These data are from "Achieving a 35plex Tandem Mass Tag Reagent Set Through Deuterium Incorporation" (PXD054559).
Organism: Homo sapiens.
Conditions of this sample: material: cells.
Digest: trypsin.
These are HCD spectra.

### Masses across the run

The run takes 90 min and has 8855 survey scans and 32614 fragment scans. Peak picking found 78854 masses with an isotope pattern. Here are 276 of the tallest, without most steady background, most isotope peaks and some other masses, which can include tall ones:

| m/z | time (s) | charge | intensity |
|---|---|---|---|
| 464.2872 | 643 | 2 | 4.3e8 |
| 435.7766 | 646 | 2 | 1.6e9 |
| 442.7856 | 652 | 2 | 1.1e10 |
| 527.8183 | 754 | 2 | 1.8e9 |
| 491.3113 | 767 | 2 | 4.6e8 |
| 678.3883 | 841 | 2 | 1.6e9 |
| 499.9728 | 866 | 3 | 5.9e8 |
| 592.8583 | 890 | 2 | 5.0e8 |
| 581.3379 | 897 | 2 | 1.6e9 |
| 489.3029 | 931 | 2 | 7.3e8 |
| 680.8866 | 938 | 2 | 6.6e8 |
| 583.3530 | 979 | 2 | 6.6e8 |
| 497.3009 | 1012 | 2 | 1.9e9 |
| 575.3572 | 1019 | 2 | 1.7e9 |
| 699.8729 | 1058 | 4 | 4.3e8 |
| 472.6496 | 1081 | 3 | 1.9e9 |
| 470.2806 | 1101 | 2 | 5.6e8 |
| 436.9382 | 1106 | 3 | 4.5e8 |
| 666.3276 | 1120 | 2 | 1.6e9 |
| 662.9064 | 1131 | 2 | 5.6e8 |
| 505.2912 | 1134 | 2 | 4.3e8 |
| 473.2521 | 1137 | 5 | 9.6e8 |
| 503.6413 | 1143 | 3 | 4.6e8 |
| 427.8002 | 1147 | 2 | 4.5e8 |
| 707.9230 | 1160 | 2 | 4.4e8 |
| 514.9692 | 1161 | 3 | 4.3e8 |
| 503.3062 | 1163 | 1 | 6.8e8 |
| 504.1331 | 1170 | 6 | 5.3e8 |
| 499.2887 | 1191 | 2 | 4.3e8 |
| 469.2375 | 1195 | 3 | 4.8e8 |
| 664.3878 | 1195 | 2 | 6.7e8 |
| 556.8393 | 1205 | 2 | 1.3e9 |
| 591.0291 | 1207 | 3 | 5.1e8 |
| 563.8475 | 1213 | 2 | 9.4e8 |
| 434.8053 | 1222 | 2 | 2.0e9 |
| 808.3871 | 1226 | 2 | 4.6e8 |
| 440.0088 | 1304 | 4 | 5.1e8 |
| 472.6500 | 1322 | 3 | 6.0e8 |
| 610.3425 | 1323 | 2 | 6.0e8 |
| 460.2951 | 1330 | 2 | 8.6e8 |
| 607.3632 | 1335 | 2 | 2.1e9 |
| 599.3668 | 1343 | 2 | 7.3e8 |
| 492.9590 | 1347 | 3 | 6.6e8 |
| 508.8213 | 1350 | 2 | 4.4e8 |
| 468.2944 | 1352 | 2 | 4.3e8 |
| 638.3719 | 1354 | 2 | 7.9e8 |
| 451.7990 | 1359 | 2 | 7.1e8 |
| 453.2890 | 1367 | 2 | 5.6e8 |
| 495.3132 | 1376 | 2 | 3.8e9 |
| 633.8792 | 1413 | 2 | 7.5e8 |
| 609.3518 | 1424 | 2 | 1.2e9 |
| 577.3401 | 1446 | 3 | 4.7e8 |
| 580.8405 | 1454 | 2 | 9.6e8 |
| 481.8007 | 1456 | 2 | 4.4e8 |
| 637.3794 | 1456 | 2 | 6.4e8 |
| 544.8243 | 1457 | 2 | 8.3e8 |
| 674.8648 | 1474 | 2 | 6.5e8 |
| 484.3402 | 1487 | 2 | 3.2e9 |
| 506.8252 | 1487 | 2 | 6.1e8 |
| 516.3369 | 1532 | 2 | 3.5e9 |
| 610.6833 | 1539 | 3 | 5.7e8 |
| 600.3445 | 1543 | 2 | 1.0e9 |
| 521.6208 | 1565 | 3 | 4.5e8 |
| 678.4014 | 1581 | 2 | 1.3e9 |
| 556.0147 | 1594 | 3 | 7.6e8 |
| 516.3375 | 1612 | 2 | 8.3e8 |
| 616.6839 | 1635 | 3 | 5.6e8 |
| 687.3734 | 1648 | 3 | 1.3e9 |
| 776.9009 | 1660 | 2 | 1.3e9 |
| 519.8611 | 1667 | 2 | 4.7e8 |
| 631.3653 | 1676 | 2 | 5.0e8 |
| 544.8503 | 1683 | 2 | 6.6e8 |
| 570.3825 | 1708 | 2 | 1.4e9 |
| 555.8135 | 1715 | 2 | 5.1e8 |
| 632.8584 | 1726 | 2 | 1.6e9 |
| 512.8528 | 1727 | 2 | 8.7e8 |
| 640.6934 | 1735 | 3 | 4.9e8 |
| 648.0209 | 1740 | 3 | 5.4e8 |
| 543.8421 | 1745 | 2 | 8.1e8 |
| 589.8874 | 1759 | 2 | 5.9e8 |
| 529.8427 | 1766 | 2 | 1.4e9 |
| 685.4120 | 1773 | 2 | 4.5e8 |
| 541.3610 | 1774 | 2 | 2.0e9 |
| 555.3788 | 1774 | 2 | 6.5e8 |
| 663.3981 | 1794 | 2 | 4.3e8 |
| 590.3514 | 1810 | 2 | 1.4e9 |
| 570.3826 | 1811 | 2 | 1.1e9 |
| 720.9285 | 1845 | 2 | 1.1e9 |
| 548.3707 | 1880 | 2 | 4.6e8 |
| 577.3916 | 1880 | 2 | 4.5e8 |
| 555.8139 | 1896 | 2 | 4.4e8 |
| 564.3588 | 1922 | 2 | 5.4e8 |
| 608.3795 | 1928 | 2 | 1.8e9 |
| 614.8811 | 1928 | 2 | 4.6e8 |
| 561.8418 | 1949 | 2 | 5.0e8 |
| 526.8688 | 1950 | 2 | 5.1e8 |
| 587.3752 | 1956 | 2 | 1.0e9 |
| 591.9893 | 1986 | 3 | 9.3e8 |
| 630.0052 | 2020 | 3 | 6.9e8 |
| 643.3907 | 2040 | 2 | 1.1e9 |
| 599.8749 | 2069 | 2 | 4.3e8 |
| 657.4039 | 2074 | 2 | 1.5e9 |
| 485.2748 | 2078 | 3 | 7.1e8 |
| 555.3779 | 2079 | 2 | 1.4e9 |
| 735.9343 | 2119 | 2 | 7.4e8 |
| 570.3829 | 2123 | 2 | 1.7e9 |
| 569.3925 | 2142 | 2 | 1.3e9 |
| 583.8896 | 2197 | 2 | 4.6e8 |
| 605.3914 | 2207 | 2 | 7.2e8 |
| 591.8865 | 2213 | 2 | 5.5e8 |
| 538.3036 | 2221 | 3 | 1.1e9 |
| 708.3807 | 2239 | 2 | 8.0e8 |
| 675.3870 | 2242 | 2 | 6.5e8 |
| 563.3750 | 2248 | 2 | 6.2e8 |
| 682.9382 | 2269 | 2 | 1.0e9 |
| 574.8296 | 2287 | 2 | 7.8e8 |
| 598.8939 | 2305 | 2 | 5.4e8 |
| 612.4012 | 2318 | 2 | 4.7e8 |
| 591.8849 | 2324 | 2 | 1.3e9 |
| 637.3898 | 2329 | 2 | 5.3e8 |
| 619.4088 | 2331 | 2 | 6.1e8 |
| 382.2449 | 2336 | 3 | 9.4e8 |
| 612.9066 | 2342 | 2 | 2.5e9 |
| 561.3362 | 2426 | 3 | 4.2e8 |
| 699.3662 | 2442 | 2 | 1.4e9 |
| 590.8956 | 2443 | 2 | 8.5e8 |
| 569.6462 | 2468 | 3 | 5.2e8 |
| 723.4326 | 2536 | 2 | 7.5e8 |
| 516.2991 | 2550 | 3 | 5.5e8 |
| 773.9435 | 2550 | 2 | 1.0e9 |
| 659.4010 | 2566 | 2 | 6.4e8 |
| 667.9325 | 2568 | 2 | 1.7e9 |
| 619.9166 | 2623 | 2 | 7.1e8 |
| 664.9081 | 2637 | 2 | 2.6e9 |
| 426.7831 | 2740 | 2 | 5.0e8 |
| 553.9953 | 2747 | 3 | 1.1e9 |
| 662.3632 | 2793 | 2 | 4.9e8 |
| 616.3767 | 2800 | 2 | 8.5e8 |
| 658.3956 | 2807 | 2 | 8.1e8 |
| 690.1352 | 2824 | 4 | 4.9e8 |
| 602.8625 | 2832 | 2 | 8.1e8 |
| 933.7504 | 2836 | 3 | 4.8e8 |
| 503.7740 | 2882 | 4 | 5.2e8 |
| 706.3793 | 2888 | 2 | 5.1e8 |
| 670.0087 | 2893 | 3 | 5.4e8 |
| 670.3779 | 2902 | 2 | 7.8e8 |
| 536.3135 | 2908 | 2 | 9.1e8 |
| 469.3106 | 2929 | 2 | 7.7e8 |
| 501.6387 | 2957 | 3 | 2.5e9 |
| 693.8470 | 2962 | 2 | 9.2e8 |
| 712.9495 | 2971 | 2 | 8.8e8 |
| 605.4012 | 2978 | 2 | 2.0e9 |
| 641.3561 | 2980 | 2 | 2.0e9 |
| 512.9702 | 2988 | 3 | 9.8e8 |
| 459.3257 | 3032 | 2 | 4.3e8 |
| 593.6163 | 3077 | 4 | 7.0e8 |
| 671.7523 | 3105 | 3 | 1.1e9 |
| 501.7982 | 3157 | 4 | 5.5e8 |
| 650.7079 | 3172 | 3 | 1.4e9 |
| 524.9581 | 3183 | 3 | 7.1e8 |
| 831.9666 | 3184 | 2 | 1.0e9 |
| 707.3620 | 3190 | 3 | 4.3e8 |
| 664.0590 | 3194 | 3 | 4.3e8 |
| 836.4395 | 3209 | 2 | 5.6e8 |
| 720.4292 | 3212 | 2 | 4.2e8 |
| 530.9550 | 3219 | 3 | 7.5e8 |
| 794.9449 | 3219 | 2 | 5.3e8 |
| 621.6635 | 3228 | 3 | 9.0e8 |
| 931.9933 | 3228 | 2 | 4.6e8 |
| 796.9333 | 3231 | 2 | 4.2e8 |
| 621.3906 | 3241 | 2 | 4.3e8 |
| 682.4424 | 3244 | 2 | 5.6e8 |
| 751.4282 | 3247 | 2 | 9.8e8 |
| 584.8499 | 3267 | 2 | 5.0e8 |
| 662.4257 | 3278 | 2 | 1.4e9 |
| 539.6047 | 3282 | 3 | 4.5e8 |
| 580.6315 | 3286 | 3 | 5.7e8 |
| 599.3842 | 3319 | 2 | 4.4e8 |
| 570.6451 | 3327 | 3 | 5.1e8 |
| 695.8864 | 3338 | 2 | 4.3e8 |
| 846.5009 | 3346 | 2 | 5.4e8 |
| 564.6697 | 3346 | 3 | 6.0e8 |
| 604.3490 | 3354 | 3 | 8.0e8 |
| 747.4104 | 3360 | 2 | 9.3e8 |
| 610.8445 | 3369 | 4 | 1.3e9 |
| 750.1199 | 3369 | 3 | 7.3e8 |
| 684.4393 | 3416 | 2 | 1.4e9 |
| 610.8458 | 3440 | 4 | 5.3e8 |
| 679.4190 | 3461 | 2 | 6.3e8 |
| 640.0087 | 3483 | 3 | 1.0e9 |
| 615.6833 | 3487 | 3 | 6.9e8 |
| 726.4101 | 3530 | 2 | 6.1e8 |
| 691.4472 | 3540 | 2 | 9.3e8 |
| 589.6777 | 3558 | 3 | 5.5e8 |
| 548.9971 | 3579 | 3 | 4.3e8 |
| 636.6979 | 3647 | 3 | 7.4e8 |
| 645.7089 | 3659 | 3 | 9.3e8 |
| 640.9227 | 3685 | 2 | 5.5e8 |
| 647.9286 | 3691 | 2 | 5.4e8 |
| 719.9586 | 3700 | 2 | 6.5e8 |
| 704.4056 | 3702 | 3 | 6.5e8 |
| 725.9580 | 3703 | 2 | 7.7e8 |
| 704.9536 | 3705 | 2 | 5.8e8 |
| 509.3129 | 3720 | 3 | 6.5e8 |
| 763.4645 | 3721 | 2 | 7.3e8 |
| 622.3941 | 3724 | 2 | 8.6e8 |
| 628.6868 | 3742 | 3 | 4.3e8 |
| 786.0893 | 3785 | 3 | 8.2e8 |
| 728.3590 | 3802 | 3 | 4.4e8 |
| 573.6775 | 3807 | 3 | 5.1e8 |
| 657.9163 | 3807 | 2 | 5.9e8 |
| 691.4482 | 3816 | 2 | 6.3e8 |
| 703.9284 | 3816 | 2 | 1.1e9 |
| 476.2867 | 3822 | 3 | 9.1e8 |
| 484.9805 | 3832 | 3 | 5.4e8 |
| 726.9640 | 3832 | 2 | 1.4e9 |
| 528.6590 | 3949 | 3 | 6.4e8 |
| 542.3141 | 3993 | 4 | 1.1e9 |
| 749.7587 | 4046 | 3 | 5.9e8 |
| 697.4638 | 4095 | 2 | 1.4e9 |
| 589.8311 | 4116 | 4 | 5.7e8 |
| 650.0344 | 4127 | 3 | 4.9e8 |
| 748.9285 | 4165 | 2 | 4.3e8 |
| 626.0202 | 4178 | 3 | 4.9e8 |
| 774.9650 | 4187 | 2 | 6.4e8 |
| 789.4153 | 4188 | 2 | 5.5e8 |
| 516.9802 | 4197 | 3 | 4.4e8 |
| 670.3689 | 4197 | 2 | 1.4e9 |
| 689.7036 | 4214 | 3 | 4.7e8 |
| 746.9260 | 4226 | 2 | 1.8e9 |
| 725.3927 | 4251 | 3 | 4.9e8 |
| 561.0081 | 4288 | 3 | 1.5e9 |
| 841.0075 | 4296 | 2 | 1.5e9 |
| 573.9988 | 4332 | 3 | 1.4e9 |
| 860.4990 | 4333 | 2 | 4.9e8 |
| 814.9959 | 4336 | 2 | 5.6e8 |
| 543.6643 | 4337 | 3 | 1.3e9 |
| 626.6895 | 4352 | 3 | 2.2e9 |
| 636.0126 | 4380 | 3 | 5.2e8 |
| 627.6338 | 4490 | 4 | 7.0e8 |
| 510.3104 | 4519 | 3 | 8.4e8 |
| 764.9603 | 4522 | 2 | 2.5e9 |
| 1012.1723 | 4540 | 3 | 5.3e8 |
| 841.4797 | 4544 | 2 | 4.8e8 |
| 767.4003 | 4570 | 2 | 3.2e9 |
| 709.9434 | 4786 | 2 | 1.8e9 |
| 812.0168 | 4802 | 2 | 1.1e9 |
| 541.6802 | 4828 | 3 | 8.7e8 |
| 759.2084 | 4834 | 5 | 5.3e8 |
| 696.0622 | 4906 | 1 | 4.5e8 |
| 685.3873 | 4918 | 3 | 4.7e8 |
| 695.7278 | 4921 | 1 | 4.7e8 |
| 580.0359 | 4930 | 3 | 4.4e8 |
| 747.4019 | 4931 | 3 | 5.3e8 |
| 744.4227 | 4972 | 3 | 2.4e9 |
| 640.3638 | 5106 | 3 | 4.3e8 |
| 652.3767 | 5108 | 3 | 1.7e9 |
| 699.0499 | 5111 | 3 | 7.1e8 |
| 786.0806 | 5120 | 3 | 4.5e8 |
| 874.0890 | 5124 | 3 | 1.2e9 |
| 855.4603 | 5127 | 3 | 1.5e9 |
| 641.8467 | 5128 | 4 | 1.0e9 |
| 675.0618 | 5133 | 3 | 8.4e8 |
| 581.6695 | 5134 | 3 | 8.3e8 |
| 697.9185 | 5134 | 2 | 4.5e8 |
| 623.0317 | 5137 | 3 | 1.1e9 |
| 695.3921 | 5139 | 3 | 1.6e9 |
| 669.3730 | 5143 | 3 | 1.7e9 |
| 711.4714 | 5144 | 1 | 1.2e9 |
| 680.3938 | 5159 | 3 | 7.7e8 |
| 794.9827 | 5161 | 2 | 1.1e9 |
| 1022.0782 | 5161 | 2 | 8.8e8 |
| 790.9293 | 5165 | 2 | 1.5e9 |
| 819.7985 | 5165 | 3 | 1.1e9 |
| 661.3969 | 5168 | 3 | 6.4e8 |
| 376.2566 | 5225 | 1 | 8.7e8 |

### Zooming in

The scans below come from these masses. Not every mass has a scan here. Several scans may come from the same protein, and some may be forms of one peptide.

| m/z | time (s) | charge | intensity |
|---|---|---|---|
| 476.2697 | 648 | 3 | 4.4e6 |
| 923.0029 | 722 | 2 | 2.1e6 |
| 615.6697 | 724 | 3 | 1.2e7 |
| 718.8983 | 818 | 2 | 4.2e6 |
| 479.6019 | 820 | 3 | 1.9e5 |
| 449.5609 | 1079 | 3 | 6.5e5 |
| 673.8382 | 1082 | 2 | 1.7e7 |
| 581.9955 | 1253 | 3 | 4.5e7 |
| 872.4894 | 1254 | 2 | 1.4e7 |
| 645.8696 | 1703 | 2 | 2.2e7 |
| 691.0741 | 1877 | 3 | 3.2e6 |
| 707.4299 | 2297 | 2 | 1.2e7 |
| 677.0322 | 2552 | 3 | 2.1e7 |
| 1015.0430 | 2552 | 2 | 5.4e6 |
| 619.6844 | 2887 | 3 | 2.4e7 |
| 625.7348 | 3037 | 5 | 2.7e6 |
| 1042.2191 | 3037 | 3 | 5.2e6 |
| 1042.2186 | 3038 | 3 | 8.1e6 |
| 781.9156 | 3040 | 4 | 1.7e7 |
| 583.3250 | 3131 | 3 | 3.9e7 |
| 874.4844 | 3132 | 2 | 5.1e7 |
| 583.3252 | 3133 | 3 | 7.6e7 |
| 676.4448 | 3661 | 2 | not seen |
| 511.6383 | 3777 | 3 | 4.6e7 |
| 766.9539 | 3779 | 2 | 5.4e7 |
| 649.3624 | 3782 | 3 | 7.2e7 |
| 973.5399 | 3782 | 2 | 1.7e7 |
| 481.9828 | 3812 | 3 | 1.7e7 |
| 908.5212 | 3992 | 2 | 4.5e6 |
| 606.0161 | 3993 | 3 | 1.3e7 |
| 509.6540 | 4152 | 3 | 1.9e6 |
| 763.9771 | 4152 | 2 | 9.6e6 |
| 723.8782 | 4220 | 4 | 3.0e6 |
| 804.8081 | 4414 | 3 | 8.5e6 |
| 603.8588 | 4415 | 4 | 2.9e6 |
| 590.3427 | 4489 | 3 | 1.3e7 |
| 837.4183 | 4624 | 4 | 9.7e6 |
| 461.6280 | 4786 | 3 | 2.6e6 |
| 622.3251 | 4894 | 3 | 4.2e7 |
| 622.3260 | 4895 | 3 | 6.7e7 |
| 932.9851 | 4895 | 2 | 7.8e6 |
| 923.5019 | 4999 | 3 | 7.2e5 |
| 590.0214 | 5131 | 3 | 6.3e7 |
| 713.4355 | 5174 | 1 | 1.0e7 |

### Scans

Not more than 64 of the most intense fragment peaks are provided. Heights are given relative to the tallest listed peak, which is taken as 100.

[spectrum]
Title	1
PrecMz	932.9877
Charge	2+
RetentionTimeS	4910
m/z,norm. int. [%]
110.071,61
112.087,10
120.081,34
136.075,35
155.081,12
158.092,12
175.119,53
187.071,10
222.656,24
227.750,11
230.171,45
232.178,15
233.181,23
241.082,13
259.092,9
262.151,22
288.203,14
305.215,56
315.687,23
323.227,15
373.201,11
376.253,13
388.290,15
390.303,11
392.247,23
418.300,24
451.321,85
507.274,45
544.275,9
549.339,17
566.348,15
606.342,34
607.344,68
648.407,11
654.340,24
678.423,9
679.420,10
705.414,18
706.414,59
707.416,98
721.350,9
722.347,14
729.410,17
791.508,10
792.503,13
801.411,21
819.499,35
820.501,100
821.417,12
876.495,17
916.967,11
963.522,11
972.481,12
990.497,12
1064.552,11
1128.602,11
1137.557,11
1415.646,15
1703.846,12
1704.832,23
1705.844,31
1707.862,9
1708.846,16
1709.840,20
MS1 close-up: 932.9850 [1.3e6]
Annotation: 451.321 y1; 566.348 y2; 729.410 y3; 1064.552 y6; 392.247 b1; 507.274 b2; 654.340 b3; 801.411 b4; 120.081 imm F; 136.075 imm Y; 305.215 tag ion
Best candidate: (+304.21)-SDFFTSFYDK(+304.21) (very high)

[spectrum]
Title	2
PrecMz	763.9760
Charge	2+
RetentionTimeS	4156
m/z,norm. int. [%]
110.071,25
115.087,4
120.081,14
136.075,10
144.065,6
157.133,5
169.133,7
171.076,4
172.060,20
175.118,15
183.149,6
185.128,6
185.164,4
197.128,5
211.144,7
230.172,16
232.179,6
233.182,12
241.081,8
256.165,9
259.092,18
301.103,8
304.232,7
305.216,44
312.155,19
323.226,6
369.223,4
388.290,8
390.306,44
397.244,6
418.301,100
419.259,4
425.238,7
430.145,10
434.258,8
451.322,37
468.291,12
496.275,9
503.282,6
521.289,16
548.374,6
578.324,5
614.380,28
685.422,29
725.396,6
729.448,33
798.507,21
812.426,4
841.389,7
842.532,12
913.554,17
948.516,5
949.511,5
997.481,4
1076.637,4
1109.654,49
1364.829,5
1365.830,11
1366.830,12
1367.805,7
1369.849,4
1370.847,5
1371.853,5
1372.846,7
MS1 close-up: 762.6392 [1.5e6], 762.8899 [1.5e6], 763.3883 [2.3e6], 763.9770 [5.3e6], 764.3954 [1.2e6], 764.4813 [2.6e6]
Annotation: 451.322 y1; 614.380 y2; 685.422 y3; 798.507 y4; 1109.654 y7; 418.301 b1; 729.448 b4; 842.532 b5; 1076.637 b7; 390.306 a1; 157.133 IA-CO internal; 169.133 PV-CO internal; 185.128 IA internal; 197.128 PV internal; 312.155 PVD internal; 425.238 PVDI internal; 496.275 PVDIA internal; 136.075 imm Y; 305.216 tag ion
Best candidate: (+304.21)-LPVDIAYK(+304.21) (high)

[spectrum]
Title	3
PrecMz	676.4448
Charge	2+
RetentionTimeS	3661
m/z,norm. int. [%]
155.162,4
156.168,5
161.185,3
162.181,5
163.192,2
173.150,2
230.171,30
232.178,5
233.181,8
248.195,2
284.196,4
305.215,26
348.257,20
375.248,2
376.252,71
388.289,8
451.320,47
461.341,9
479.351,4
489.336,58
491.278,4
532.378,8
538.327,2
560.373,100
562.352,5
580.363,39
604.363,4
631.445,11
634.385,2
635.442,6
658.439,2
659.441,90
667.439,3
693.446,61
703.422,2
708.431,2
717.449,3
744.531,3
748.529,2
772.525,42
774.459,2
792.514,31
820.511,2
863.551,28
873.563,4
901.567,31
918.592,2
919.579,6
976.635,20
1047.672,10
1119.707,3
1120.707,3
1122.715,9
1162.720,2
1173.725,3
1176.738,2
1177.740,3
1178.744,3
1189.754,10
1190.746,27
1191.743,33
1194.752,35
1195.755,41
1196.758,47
Annotation: 451.320 y1; 580.363 y2; 693.446 y3; 792.514 y4; 863.551 y5; 976.635 y6; 376.252 b1; 489.336 b2; 560.373 b3; 659.441 b4; 772.525 b5; 901.567 b6; 562.352 y2-H2O; 348.257 a1; 461.341 a2; 532.378 a3; 631.445 a4; 744.531 a5; 667.439 precursor-H2O^2; 284.196 LAV internal; 305.215 tag ion
Best candidate: (+304.21)-ALAVLEK(+304.21) (very high)

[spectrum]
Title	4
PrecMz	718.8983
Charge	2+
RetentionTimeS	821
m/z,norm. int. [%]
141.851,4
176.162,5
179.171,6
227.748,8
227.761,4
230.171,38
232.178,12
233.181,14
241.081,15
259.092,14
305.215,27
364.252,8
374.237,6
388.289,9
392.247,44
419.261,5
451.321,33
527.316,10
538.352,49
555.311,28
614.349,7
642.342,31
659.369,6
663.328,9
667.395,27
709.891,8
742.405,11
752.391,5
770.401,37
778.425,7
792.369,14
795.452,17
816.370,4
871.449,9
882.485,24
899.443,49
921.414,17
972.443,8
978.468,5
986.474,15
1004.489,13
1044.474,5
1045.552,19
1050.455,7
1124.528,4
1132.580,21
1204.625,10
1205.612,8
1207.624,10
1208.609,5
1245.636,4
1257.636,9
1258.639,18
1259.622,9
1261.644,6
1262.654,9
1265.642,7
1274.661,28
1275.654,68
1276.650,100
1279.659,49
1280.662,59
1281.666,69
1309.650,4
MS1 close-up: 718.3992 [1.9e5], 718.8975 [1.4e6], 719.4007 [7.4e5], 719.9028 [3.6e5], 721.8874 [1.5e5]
Annotation: 451.321 y1; 538.352 y2; 667.395 y3; 795.452 y4; 882.485 y5; 1045.552 y6; 392.247 b1; 555.311 b2; 642.342 b3; 770.401 b4; 899.443 b5; 986.474 b6; 778.425 y4-NH3; 752.391 b4-H2O; 364.252 a1; 527.316 a2; 614.349 a3; 742.405 a4; 871.449 a5; 709.891 precursor-H2O^2; 305.215 tag ion
Best candidate: (+304.21)-SYSQESK(+304.21) (very high)

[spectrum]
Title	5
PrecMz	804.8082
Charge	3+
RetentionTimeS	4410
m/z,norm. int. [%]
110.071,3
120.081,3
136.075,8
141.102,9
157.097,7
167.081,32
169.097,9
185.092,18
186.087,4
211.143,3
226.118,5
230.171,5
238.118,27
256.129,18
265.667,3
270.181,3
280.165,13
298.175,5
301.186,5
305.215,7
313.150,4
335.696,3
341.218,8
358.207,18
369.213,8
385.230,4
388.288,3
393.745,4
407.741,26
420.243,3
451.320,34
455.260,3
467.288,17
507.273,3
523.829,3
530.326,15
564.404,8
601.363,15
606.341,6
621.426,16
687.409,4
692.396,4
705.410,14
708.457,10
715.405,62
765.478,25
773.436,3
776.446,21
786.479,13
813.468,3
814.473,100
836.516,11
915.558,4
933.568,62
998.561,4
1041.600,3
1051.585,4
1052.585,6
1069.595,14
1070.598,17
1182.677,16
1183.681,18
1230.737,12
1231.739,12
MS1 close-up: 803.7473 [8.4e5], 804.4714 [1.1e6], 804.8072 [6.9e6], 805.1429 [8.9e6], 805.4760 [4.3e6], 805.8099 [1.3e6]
Annotation: 451.320 y1; 564.404 y2; 621.426 y3; 708.457 y4; 765.478 y5; 836.516 y6; 933.568 y7; 467.288 y7^2; 523.829 y8^2; 1230.737 y10; 530.326 b2; 601.363 b3; 715.405 b4; 814.473 b5; 998.561 b7; 1069.595 b8; 1182.677 b9; 915.558 y7-H2O; 1051.585 b8-H2O; 687.409 a4; 786.479 a5; 1041.600 a8; 141.102 PA-CO internal; 157.097 PS-CO internal; 167.081 PS-H2O internal; 169.097 PA internal; 185.092 PS internal; 186.087 AN internal; 211.143 LP internal; 226.118 PAG internal; 238.118 PSA-H2O internal; 256.129 PSA internal; 280.165 LPS-H2O internal; 298.175 LPS internal; 313.150 PAGS internal; 369.213 PSAL internal; 305.215 tag ion; 1070.598 b8+i; 1183.681 b9+i; 1231.739 y10+i
Best candidate: (+304.21)-PQANVPSALPSLPAGSGLK(+304.21) (very high)

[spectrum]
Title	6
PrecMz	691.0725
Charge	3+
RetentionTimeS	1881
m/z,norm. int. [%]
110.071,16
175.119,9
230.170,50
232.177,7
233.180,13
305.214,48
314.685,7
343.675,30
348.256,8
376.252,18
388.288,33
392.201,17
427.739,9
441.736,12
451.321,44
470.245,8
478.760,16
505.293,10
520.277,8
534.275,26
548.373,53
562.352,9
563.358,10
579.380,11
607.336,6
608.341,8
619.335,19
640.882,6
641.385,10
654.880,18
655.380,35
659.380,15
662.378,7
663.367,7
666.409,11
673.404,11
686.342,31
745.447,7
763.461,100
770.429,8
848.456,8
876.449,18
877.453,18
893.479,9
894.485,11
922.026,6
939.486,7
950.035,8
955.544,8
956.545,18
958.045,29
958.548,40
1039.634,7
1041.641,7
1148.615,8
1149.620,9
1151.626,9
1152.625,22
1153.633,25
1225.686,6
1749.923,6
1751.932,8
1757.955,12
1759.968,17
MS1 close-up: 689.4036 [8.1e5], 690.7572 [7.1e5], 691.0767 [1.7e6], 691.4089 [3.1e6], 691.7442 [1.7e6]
Annotation: 451.321 y1; 579.380 y2; 666.409 y3; 763.461 y4; 376.252 b1; 505.293 b2; 619.335 b3; 876.449 b5; 654.880 b6^2; 562.352 y2-NH3; 745.447 y4-H2O; 348.256 a1; 848.456 a5; 305.214 tag ion; 877.453 b5+i
Best candidate: (+304.21)-AENAWK(+304.21)PSQK(+304.21) (very high)

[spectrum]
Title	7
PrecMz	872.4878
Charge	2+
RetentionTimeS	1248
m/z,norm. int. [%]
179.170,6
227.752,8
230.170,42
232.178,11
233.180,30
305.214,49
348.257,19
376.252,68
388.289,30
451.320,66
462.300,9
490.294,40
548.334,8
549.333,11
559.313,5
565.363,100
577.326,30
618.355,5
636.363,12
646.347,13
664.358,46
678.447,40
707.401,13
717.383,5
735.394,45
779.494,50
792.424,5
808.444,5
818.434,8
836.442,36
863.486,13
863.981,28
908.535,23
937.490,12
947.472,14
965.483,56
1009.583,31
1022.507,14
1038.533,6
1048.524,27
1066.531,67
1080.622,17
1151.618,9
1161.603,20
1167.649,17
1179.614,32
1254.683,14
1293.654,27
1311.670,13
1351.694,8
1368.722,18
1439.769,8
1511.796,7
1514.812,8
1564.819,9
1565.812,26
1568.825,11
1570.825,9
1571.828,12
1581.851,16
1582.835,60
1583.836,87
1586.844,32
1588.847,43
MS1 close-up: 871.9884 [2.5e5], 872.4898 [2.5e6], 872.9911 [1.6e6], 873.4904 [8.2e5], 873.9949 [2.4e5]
Annotation: 451.320 y1; 565.363 y2; 678.447 y3; 779.494 y4; 908.535 y5; 1009.583 y6; 1080.622 y7; 1167.649 y8; 1254.683 y9; 1368.722 y10; 376.252 b1; 490.294 b2; 577.326 b3; 664.358 b4; 735.394 b5; 836.442 b6; 965.483 b7; 1066.531 b8; 1179.614 b9; 1293.654 b10; 548.334 y2-NH3; 1351.694 y10-NH3; 559.313 b3-H2O; 646.347 b4-H2O; 717.383 b5-H2O; 818.434 b6-H2O; 947.472 b7-H2O; 1048.524 b8-H2O; 1161.603 b9-H2O; 348.257 a1; 462.300 a2; 549.333 a3; 636.363 a4; 707.401 a5; 808.444 a6; 937.490 a7; 1038.533 a8; 1151.618 a9; 863.486 precursor-H2O^2; 863.981 precursor-NH3^2; 305.214 tag ion
Best candidate: (+304.21)-ANSSATETINK(+304.21) (very high)

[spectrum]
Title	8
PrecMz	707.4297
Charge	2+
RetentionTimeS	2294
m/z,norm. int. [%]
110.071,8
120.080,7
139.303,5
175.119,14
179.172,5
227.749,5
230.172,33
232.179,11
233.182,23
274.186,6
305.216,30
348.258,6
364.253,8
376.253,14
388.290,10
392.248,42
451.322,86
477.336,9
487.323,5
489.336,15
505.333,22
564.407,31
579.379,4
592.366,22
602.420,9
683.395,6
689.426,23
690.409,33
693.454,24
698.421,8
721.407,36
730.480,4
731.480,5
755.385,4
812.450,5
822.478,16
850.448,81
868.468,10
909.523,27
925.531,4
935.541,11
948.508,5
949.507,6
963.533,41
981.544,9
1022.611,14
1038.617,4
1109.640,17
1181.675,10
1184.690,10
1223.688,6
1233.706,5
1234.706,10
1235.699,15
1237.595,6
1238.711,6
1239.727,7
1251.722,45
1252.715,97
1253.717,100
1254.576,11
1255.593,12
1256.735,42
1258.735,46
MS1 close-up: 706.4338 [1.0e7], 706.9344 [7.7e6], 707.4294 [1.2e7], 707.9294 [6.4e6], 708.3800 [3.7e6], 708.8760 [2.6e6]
Annotation: 451.322 y1; 564.407 y2; 693.454 y3; 909.523 y5; 1022.611 y6; 392.248 b1; 505.333 b2; 592.366 b3; 721.407 b4; 850.448 b5; 963.533 b6; 487.323 b2-H2O; 364.253 a1; 477.336 a2; 935.541 a6; 698.421 precursor-H2O^2; 305.216 tag ion
Best candidate: (+304.21)-SLSEEIK(+304.21) (moderate); (+304.21)-SLSEELK(+304.21) (very low)

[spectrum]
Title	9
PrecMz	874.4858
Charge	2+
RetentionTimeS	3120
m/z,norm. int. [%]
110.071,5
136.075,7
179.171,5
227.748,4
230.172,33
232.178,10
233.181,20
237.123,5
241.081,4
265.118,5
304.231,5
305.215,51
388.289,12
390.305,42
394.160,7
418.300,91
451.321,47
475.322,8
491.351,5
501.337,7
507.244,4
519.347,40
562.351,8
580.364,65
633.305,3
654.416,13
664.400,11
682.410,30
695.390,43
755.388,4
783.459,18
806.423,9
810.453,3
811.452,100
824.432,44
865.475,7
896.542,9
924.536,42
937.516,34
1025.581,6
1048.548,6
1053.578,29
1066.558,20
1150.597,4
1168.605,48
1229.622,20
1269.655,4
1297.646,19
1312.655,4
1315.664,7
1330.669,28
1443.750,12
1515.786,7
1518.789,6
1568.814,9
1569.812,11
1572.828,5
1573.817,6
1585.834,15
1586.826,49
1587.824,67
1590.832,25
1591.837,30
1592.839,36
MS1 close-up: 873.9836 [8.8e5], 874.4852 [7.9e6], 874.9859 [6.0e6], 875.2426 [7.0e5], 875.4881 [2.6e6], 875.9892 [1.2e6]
Annotation: 451.321 y1; 580.364 y2; 695.390 y3; 824.432 y4; 937.516 y5; 1066.558 y6; 1229.622 y7; 1330.669 y8; 418.300 b1; 519.347 b2; 682.410 b3; 811.452 b4; 924.536 b5; 1053.578 b6; 1168.605 b7; 1297.646 b8; 562.351 y2-H2O; 806.423 y4-H2O; 1048.548 y6-H2O; 1312.655 y8-H2O; 501.337 b2-H2O; 664.400 b3-H2O; 1150.597 b7-H2O; 390.305 a1; 491.351 a2; 654.416 a3; 783.459 a4; 896.542 a5; 1025.581 a6; 1269.655 a8; 865.475 precursor-H2O^2; 237.123 TY-CO internal; 265.118 TY internal; 394.160 TYE internal; 507.244 TYEI internal; 136.075 imm Y; 305.215 tag ion
Best candidate: (+304.21)-LTYEIEDEK(+304.21) (very high)

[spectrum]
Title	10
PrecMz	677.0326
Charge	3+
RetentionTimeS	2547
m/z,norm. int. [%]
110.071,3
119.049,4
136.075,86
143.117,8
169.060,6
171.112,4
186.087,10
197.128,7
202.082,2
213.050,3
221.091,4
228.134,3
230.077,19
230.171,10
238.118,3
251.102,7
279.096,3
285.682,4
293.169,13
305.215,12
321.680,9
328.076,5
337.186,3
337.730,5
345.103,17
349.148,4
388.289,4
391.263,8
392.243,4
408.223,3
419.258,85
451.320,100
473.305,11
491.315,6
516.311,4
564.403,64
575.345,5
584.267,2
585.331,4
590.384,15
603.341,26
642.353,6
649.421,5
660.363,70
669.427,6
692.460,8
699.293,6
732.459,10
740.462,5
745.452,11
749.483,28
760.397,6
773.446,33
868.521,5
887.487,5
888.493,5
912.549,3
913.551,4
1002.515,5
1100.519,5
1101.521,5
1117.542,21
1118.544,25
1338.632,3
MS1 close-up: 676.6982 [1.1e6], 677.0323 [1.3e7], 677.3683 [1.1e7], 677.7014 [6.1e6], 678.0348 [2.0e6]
Annotation: 451.320 y1; 564.403 y2; 692.460 y3; 749.483 y4; 912.549 y5; 419.258 b1; 516.311 b2; 603.341 b3; 660.363 b4; 773.446 b5; 887.487 b6; 1002.515 b7; 1117.542 b8; 732.459 y4-NH3; 585.331 b3-H2O; 642.353 b4-H2O; 1100.519 b8-NH3; 391.263 a1; 575.345 a3; 745.452 a5; 143.117 GI-CO internal; 171.112 GI internal; 186.087 GQ internal; 202.082 ND-CO internal; 221.091 YG internal; 228.134 IN internal; 230.077 ND internal; 251.102 DY-CO internal; 279.096 DY internal; 345.103 NDD internal; 349.148 YGQ internal; 584.267 PSGIND internal; 136.075 imm Y; 305.215 tag ion; 888.493 b6+i; 1101.521 b8-NH3+i; 1118.544 b8+i
Best candidate: (+304.21)-NPSGINDDYGQLK(+304.21) (very high)

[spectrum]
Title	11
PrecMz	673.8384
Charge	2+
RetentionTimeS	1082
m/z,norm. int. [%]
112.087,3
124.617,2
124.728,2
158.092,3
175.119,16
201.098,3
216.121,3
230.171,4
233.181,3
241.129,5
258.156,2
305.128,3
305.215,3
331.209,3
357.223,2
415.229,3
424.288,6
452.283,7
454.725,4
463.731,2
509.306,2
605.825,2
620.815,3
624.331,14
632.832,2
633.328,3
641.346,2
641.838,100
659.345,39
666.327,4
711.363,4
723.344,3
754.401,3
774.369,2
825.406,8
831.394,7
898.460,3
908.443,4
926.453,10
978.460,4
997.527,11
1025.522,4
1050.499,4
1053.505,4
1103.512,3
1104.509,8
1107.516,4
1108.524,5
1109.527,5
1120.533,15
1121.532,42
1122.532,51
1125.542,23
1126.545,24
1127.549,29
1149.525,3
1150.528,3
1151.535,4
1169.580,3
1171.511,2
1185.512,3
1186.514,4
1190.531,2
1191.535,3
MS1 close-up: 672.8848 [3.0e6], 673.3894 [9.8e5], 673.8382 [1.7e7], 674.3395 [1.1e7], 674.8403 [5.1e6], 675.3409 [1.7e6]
Annotation: 175.119 y1; 723.344 y6; 452.283 b1; 509.306 b2; 624.331 b3; 711.363 b4; 825.406 b5; 926.453 b6; 1025.522 b7; 158.092 y1-NH3; 258.156 y2-CH4SO; 305.128 y2-NH3; 357.223 y3-CH4SO; 659.345 y6-CH4SO; 774.369 y7-CH4SO; 831.394 y8-CH4SO; 908.443 b6-H2O; 424.288 a1; 898.460 a6; 997.527 a7; 641.838 precursor-CH4SO^2; 112.087 imm R-NH3; 305.215 tag ion
Best candidate: (+304.21)-FGDSNTVM(+15.99)R (very high)

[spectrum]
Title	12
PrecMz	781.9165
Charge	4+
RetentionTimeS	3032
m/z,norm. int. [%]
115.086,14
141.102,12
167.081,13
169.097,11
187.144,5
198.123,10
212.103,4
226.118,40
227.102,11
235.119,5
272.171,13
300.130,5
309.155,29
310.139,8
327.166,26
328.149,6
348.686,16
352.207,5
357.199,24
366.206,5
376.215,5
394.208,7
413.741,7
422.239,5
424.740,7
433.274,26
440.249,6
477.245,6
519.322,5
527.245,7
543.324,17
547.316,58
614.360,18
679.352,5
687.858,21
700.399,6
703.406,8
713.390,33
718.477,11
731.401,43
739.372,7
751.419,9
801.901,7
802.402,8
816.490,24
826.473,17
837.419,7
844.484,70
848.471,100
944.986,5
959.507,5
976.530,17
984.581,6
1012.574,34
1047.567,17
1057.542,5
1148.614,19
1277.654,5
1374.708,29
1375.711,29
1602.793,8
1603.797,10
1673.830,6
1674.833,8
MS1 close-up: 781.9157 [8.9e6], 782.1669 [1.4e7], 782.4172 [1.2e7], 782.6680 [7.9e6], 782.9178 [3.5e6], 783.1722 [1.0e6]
Annotation: 272.171 y2; 543.324 y5; 614.360 y6; 751.419 y7; 376.215 y7^2; 848.471 y8; 424.740 y8^2; 976.530 y9; 1047.567 y10; 1148.614 y11; 1277.654 y12; 1374.708 y13; 687.858 y13^2; 1602.793 y16; 801.901 y16^2; 1673.830 y17; 837.419 y17^2; 433.274 b1; 547.316 b2; 731.401 b4; 844.484 b5; 1012.574 b7; 959.507 y9-NH3; 713.390 b4-H2O; 826.473 b5-H2O; 519.322 a2; 703.406 a4; 816.490 a5; 984.581 a7; 141.102 PA-CO internal; 169.097 PA internal; 198.123 PQ-CO internal; 212.103 NP internal; 226.118 PQ internal; 227.102 PE internal; 235.119 PH internal; 300.130 AGGN internal; 309.155 PQT-H2O internal; 310.139 PET-H2O internal; 327.166 PQT internal; 328.149 PET internal; 394.208 PAPQ internal; 440.249 PQTL internal; 527.245 PETAQ internal; 802.402 y16^2+i; 1375.711 y13+i; 1603.797 y16+i; 1674.833 y17+i
Best candidate: (+304.21)-QNPSLPAPQTLAGGNPETAQPHAGTLPR (very high)

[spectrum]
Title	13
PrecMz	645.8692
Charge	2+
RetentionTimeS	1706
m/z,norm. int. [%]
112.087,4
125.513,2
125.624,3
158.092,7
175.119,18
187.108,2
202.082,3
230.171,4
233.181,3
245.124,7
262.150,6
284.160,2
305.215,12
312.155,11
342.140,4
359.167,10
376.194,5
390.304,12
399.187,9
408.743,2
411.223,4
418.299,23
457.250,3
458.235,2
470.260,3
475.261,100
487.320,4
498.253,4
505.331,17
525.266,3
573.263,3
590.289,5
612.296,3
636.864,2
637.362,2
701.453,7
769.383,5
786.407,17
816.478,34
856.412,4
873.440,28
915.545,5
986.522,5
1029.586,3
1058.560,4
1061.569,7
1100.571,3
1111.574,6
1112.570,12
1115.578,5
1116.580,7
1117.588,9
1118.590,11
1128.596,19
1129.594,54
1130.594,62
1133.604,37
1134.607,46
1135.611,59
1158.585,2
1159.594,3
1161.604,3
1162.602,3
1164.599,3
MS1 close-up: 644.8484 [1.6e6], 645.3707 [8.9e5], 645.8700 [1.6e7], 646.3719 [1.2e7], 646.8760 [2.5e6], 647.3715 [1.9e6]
Annotation: 175.119 y1; 262.150 y2; 376.194 y3; 475.261 y4; 590.289 y5; 786.407 y7; 873.440 y8; 418.299 b1; 505.331 b2; 701.453 b4; 816.478 b5; 915.545 b6; 1029.586 b7; 158.092 y1-NH3; 245.124 y2-NH3; 359.167 y3-NH3; 457.250 y4-H2O; 458.235 y4-NH3; 573.263 y5-NH3; 769.383 y7-NH3; 856.412 y8-NH3; 487.320 b2-H2O; 390.304 a1; 636.864 precursor-H2O^2; 637.362 precursor-NH3^2; 202.082 NS internal; 284.160 SPV internal; 312.155 PVD internal; 399.187 SPVD internal; 411.223 PVDV internal; 525.266 PVDVN internal; 612.296 PVDVNS internal; 112.087 imm R-NH3; 305.215 tag ion
Best candidate: (+304.21)-ISPVDVNSR (very high)

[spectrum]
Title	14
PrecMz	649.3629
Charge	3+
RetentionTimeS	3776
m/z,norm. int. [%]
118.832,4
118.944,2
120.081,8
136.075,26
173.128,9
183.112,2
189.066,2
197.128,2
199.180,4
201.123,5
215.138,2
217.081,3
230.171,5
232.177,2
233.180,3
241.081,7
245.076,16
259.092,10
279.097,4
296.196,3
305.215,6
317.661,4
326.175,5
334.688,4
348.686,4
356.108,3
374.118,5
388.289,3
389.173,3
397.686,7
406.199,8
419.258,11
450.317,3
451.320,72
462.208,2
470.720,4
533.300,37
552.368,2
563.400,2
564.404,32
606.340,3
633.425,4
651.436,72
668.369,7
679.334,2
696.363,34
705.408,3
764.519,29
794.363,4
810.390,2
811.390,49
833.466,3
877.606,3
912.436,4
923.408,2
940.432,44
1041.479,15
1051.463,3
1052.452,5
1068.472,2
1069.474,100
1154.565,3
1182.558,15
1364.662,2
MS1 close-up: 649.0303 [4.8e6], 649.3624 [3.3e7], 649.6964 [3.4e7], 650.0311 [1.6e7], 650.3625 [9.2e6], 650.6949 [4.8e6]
Annotation: 451.320 y1; 564.404 y2; 651.436 y3; 764.519 y4; 877.606 y5; 419.258 b1; 533.300 b2; 696.363 b3; 811.390 b4; 940.432 b5; 1069.474 b6; 1182.558 b7; 633.425 y3-H2O; 679.334 b3-NH3; 794.363 b4-NH3; 923.408 b5-NH3; 1051.463 b6-H2O; 1052.452 b6-NH3; 1364.662 b9-H2O; 668.369 a3; 912.436 a5; 1041.479 a6; 1154.565 a7; 173.128 IS-CO internal; 183.112 IS-H2O internal; 201.123 IS internal; 217.081 DE-CO internal; 241.081 EE-H2O internal; 245.076 DE internal; 259.092 EE internal; 279.097 YD internal; 356.108 DEE-H2O internal; 374.118 DEE internal; 136.075 imm Y; 305.215 tag ion
Best candidate: (+304.21)-NNYDEEIISLK(+304.21) (very high)

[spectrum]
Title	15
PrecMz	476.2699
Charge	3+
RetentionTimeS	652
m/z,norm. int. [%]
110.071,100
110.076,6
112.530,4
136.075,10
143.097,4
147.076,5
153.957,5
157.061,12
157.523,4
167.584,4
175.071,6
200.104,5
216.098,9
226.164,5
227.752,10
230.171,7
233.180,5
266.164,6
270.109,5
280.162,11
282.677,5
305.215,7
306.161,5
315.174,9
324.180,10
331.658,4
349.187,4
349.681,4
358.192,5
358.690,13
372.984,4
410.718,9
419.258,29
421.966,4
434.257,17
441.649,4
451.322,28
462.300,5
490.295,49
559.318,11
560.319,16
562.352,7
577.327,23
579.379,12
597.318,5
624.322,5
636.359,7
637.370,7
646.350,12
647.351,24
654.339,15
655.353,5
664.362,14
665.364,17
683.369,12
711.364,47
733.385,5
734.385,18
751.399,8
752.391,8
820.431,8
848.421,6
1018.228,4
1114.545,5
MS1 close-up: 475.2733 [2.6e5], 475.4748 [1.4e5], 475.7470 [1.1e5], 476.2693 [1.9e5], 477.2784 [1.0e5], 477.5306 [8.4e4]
Annotation: 451.322 y1; 226.164 y1^2; 579.379 y2; 434.257 b1; 597.318 b2; 654.339 b3; 711.364 b4; 848.421 b5; 562.352 y2-NH3; 683.369 a4; 820.431 a5; 110.071 imm H; 136.075 imm Y; 305.215 tag ion
Best candidate: (+304.21)-EYGGHQK(+304.21) (high)

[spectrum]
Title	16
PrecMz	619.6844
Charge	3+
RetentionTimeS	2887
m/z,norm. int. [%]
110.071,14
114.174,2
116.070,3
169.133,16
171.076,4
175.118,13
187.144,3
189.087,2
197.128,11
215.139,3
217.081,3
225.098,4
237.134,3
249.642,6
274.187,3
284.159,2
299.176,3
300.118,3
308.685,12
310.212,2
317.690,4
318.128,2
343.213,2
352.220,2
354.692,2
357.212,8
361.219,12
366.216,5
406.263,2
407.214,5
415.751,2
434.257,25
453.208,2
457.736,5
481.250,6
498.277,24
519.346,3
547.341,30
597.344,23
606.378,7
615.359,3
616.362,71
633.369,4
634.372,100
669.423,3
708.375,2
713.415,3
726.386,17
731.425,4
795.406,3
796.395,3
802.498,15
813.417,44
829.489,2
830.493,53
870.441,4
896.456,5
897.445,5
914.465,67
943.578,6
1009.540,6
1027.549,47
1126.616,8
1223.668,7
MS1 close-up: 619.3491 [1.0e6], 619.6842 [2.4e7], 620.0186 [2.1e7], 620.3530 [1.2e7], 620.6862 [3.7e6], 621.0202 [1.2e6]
Annotation: 175.118 y1; 274.187 y2; 361.219 y3; 498.277 y4; 249.642 y4^2; 597.344 y5; 299.176 y5^2; 726.386 y6; 813.417 y7; 407.214 y7^2; 914.465 y8; 457.736 y8^2; 1027.549 y9; 1126.616 y10; 1223.668 y11; 434.257 b1; 547.341 b2; 634.372 b3; 731.425 b4; 830.493 b5; 943.578 b6; 481.250 y4-NH3; 708.375 y6-H2O; 354.692 y6-H2O^2; 795.406 y7-H2O; 796.395 y7-NH3; 896.456 y8-H2O; 897.445 y8-NH3; 1009.540 y9-H2O; 616.362 b3-H2O; 713.415 b4-H2O; 406.263 a1; 519.346 a2; 606.378 a3; 802.498 a5; 169.133 PV-CO internal; 171.076 TS-H2O internal; 187.144 LT-CO internal; 189.087 TS internal; 197.128 PV internal; 215.139 LT internal; 217.081 SE internal; 225.098 HS internal; 237.134 VH internal; 284.159 SPV internal; 300.118 TSE-H2O internal; 310.212 PVL internal; 318.128 TSE internal; 453.208 SEVH internal; 110.071 imm H
Best candidate: (+304.21)-ELSPVLTSEVHSVR (very high)

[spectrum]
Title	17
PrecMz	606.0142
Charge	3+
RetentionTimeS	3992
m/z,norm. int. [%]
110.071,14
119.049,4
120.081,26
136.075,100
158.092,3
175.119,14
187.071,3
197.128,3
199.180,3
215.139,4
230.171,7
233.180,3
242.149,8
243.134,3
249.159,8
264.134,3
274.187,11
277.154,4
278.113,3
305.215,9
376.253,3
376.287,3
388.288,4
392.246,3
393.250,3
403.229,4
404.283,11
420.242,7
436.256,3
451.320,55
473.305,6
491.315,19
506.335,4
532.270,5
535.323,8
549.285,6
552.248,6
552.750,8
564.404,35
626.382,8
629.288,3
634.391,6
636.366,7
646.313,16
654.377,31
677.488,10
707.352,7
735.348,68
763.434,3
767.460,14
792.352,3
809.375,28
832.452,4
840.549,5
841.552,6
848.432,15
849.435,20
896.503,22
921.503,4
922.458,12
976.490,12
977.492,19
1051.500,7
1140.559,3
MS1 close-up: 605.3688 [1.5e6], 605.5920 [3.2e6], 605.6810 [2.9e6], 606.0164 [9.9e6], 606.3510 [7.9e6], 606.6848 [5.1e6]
Annotation: 451.320 y1; 564.404 y2; 677.488 y3; 840.549 y4; 420.242 b1; 549.285 b2; 735.348 b4; 848.432 b5; 976.490 b6; 392.246 a1; 707.352 a4; 187.071 EG internal; 215.139 EI-CO internal; 242.149 IQ internal; 243.134 EI internal; 249.159 YL-CO internal; 277.154 YL internal; 136.075 imm Y; 305.215 tag ion
Best candidate: (+304.21)-DEGEIQYLIK(+304.21) (very high)

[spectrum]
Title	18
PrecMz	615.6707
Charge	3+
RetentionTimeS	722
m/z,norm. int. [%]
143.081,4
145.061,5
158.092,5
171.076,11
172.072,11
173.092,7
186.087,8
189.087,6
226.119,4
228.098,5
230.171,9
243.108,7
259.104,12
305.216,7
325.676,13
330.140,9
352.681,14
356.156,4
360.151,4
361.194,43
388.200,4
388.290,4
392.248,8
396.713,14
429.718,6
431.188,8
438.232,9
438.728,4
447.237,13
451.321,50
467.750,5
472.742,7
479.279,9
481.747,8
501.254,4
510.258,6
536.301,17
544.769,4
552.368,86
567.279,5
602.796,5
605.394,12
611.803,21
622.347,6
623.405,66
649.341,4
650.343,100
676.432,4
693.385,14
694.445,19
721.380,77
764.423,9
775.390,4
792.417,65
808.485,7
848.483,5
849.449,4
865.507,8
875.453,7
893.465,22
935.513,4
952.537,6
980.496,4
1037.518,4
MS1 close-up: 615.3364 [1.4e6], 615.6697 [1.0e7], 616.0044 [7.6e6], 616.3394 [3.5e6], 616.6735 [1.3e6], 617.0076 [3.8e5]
Annotation: 451.321 y1; 552.368 y2; 623.405 y3; 694.445 y4; 808.485 y5; 865.507 y6; 952.537 y7; 392.248 b1; 479.279 b2; 536.301 b3; 650.343 b4; 721.380 b5; 792.417 b6; 893.465 b7; 980.496 b8; 1037.518 b9; 605.394 y3-H2O; 676.432 y4-H2O; 848.483 y6-NH3; 935.513 y7-NH3; 775.390 b6-NH3; 875.453 b7-H2O; 622.347 a4; 693.385 a5; 764.423 a6; 143.081 AA internal; 145.061 SG internal; 158.092 NA-CO internal; 171.076 TS-H2O internal; 172.072 GN internal; 173.092 AT internal; 186.087 NA internal; 189.087 TS internal; 243.108 GNA internal; 259.104 SGN internal; 330.140 SGNA internal; 360.151 TSGN internal; 305.216 tag ion
Best candidate: (+304.21)-SSGNAATSGNAATK(+304.21) (very high)

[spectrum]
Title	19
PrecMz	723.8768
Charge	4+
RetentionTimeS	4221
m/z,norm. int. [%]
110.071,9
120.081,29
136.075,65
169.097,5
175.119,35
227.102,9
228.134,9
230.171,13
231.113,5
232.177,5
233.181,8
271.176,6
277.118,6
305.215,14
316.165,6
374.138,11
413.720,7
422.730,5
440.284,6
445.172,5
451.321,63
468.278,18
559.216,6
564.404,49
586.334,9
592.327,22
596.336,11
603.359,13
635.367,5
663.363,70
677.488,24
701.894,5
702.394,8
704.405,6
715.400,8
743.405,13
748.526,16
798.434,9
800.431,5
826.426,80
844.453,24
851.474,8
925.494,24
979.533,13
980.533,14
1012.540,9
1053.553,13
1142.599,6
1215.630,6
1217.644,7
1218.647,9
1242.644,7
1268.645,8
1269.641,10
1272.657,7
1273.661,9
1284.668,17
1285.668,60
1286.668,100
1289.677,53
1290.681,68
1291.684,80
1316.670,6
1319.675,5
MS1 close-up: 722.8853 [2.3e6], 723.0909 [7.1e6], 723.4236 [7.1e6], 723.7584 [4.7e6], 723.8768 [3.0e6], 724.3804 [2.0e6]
Annotation: 451.321 y1; 564.404 y2; 677.488 y3; 748.526 y4; 592.327 b3; 663.363 b4; 826.426 b5; 925.494 b6; 1053.553 b7; 596.336 y8-NH3^2; 635.367 a4; 798.434 a5; 374.138 PEM(+15.99) internal; 445.172 PEM(+15.99)A internal; 559.216 PEM(+15.99)AN internal; 120.081 imm F; 136.075 imm Y; 305.215 tag ion
Best candidate: (+304.21)-TGEAYVQFEEPEM(+15.99)ANQALLK(+304.21) (very high)
Looks chimeric with: (+304.21)-YQFTPAFLR, 2+, precursor 723.91. Ions: 175.119 y1; 603.359 y5; 704.405 y6; 743.405 b3; 844.453 b4; 851.474 y7; 979.533 y8; 1012.540 b6

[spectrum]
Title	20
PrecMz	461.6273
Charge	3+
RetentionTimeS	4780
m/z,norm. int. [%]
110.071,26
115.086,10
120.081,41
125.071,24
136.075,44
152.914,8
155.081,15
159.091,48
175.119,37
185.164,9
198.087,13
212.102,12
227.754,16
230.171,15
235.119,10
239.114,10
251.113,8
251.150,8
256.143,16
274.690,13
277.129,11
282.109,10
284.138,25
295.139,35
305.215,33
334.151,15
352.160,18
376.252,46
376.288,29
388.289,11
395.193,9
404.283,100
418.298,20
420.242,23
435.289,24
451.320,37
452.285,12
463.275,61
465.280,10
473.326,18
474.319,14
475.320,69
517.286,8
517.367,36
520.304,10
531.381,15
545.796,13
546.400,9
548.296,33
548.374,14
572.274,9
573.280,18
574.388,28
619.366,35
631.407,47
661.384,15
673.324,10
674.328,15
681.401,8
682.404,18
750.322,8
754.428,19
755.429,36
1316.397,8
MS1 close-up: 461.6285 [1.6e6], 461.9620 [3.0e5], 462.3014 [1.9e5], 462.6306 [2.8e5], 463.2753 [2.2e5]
Annotation: no ion series assigned
Best candidate: not identified

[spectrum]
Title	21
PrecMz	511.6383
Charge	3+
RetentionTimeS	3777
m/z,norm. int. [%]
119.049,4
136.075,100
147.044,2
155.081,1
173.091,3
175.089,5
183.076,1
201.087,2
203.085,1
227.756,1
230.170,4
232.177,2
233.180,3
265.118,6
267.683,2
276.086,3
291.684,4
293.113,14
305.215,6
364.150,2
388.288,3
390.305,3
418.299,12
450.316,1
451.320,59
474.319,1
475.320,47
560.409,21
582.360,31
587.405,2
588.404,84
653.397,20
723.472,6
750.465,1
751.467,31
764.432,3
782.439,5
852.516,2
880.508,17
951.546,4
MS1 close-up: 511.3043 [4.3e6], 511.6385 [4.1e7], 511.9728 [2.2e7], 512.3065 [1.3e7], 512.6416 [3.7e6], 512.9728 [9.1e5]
Annotation: 451.320 y1; 582.360 y2; 291.684 y2^2; 653.397 y3; 782.439 y4; 418.299 b1; 475.320 b2; 588.404 b3; 751.467 b4; 880.508 b5; 951.546 b6; 764.432 y4-H2O; 390.305 a1; 560.409 a3; 723.472 a4; 852.516 a5; 173.091 EA-CO internal; 175.089 AM-CO internal; 183.076 EA-H2O internal; 201.087 EA internal; 203.085 AM internal; 265.118 YE-CO internal; 293.113 YE internal; 364.150 YEA internal; 136.075 imm Y; 305.215 tag ion
Best candidate: (+304.21)-LGIYEAMK(+304.21) (very high)

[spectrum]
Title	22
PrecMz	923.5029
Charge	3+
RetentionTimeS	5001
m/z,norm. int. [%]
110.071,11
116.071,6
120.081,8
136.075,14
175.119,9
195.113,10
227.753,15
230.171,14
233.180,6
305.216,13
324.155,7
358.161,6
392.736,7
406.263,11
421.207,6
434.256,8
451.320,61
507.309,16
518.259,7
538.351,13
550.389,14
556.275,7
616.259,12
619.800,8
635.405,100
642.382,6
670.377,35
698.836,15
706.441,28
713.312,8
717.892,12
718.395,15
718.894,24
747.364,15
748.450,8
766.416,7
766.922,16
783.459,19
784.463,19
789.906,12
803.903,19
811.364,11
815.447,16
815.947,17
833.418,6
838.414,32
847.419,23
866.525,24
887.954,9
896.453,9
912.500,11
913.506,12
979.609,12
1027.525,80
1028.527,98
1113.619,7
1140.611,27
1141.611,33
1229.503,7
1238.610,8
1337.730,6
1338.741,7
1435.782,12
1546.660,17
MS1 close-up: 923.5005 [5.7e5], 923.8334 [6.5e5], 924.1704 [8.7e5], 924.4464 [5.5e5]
Annotation: 451.320 y1; 538.351 y2; 635.405 y3; 706.441 y4; 1337.730 y9; 717.892 y10^2; 766.416 y11^2; 406.263 b1; 507.309 b2; 670.377 b3; 783.459 b4; 912.500 b5; 1027.525 b6; 1140.611 b7; 642.382 a3; 324.155 PPE internal; 358.161 LED internal; 421.207 PPPE internal; 518.259 PPPPE internal; 616.259 PPEYE internal; 713.312 PPPEYE internal; 136.075 imm Y; 305.216 tag ion; 718.395 y10^2+i; 718.894 y10^2+2i; 784.463 b4+i; 913.506 b5+i; 1028.527 b6+i; 1141.611 b7+i; 1338.741 y9+i
Best candidate: (+304.21)-TTYLEDLPPPPEYELAPSK(+304.21) (very high)

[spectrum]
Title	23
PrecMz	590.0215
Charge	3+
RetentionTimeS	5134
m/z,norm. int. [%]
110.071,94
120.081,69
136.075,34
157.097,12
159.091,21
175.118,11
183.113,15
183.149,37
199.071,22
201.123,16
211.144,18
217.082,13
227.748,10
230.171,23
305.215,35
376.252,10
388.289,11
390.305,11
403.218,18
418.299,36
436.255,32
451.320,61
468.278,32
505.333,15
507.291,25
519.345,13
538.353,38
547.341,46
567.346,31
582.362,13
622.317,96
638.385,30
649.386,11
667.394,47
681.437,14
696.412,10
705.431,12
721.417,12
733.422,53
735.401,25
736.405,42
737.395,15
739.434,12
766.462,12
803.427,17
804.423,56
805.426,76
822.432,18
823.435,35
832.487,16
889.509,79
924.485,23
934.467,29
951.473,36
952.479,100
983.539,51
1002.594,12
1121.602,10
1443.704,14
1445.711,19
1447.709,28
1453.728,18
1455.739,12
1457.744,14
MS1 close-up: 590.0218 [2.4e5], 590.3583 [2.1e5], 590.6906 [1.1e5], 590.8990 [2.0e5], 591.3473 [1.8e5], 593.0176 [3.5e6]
Annotation: 451.320 y1; 538.353 y2; 667.394 y3; 766.462 y4; 418.299 b1; 547.341 b2; 733.422 b3; 832.487 b4; 889.509 b5; 1002.594 b6; 649.386 y3-H2O; 390.305 a1; 519.345 a2; 705.431 a3; 159.091 imm W; 305.215 tag ion
Best candidate: (+304.21)-LEWVGLVESK(+304.21) (very high)

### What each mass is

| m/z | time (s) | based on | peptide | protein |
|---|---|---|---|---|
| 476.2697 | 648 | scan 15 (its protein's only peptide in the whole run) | (+304.21)-EYGGHQK(+304.21) | MLST8 (rests on one peptide) |
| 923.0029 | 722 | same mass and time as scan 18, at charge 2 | (+304.21)-SSGNAATSGNAATK(+304.21) | PAPOLA |
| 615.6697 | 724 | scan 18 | (+304.21)-SSGNAATSGNAATK(+304.21) | PAPOLA |
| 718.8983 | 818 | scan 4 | (+304.21)-SYSQESK(+304.21) | GRSF1 |
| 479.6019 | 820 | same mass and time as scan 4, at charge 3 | (+304.21)-SYSQESK(+304.21) | GRSF1 |
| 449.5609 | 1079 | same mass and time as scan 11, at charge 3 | (+304.21)-FGDSNTVM(+15.99)R | DSP |
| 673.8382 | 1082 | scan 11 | (+304.21)-FGDSNTVM(+15.99)R | DSP |
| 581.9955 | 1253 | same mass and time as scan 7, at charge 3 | (+304.21)-ANSSATETINK(+304.21) | DSP |
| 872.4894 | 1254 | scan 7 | (+304.21)-ANSSATETINK(+304.21) | DSP |
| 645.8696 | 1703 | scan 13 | (+304.21)-ISPVDVNSR | INTS13 |
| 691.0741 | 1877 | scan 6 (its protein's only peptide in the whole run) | (+304.21)-AENAWK(+304.21)PSQK(+304.21) | EIF4G3 (rests on one peptide) |
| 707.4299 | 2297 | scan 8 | (+304.21)-SLSEEIK(+304.21) (I or L uncertain) | DSP (or a close relative) |
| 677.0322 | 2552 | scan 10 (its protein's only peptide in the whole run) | (+304.21)-NPSGINDDYGQLK(+304.21) | NBN (rests on one peptide) |
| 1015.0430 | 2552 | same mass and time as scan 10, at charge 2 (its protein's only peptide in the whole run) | (+304.21)-NPSGINDDYGQLK(+304.21) | NBN (rests on one peptide) |
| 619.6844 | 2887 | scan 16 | (+304.21)-ELSPVLTSEVHSVR | INTS13 |
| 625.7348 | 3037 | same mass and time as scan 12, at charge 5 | (+304.21)-QNPSLPAPQTLAGGNPETAQPHAGTLPR | ARHGAP17 |
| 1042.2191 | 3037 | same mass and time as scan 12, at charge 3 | (+304.21)-QNPSLPAPQTLAGGNPETAQPHAGTLPR | ARHGAP17 |
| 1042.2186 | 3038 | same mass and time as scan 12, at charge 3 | (+304.21)-QNPSLPAPQTLAGGNPETAQPHAGTLPR | ARHGAP17 |
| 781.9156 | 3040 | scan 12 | (+304.21)-QNPSLPAPQTLAGGNPETAQPHAGTLPR | ARHGAP17 |
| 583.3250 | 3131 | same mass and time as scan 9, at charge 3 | (+304.21)-LTYEIEDEK(+304.21) | DSP |
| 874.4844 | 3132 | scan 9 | (+304.21)-LTYEIEDEK(+304.21) | DSP |
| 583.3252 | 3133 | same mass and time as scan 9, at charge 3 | (+304.21)-LTYEIEDEK(+304.21) | DSP |
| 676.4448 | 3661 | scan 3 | (+304.21)-ALAVLEK(+304.21) | ARHGAP17 |
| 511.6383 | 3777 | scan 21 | (+304.21)-LGIYEAMK(+304.21) | DSP |
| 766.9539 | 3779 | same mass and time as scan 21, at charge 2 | (+304.21)-LGIYEAMK(+304.21) | DSP |
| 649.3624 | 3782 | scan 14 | (+304.21)-NNYDEEIISLK(+304.21) | DSP |
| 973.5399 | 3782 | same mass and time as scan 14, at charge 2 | (+304.21)-NNYDEEIISLK(+304.21) | DSP |
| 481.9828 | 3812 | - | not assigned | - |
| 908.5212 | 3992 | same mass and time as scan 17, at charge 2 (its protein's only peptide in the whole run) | (+304.21)-DEGEIQYLIK(+304.21) | CHD2 (rests on one peptide) |
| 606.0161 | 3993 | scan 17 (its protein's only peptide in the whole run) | (+304.21)-DEGEIQYLIK(+304.21) | CHD2 (rests on one peptide) |
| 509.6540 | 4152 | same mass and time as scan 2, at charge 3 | (+304.21)-LPVDIAYK(+304.21) | DSP |
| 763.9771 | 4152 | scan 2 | (+304.21)-LPVDIAYK(+304.21) | DSP |
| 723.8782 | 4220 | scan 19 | (+304.21)-TGEAYVQFEEPEM(+15.99)ANQALLK(+304.21) | GRSF1 |
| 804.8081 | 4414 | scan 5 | (+304.21)-PQANVPSALPSLPAGSGLK(+304.21) | CFDP1 |
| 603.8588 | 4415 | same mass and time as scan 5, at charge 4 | (+304.21)-PQANVPSALPSLPAGSGLK(+304.21) | CFDP1 |
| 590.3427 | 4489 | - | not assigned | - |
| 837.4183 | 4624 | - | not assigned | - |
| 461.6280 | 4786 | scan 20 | not assigned | - |
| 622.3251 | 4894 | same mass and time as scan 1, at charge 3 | (+304.21)-SDFFTSFYDK(+304.21) | PAPOLA |
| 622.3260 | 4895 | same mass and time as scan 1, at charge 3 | (+304.21)-SDFFTSFYDK(+304.21) | PAPOLA |
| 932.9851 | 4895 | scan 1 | (+304.21)-SDFFTSFYDK(+304.21) | PAPOLA |
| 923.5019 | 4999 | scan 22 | (+304.21)-TTYLEDLPPPPEYELAPSK(+304.21) | GRSF1 |
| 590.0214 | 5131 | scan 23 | (+304.21)-LEWVGLVESK(+304.21) | PAPOLA (or a close relative) |
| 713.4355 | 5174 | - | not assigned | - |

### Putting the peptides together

- Scans 1, 18 and 23: 3 peptides of Poly(A) polymerase alpha (PAPOLA, P51003). These scans cover residues 127-136, 388-397 and 628-641 of its 745 residues. 1 of the peptides could also come from a close relative.
- Scans 2, 7, 8, 9, 11, 14 and 21: 7 peptides of Desmoplakin (DSP, P15924). These scans cover residues 917-925, 1114-1122, 1353-1363, 1404-1410, 1517-1527, 2272-2279 and 2386-2393 of its 2871 residues. 1 of the peptides could also come from a close relative.
- Scans 3 and 12: 2 peptides of Rho GTPase-activating protein 17 (ARHGAP17, Q68EM7). These scans cover residues 226-232 and 769-796 of its 881 residues.
- Scans 4, 19 and 22: 3 peptides of G-rich sequence factor 1 (GRSF1, Q12849). These scans cover residues 116-141 and 290-309 of its 480 residues.
- Scans 13 and 16: 2 peptides of Integrator complex subunit 13 (INTS13, Q9NVM9). These scans cover residues 225-238 and 337-345 of its 706 residues.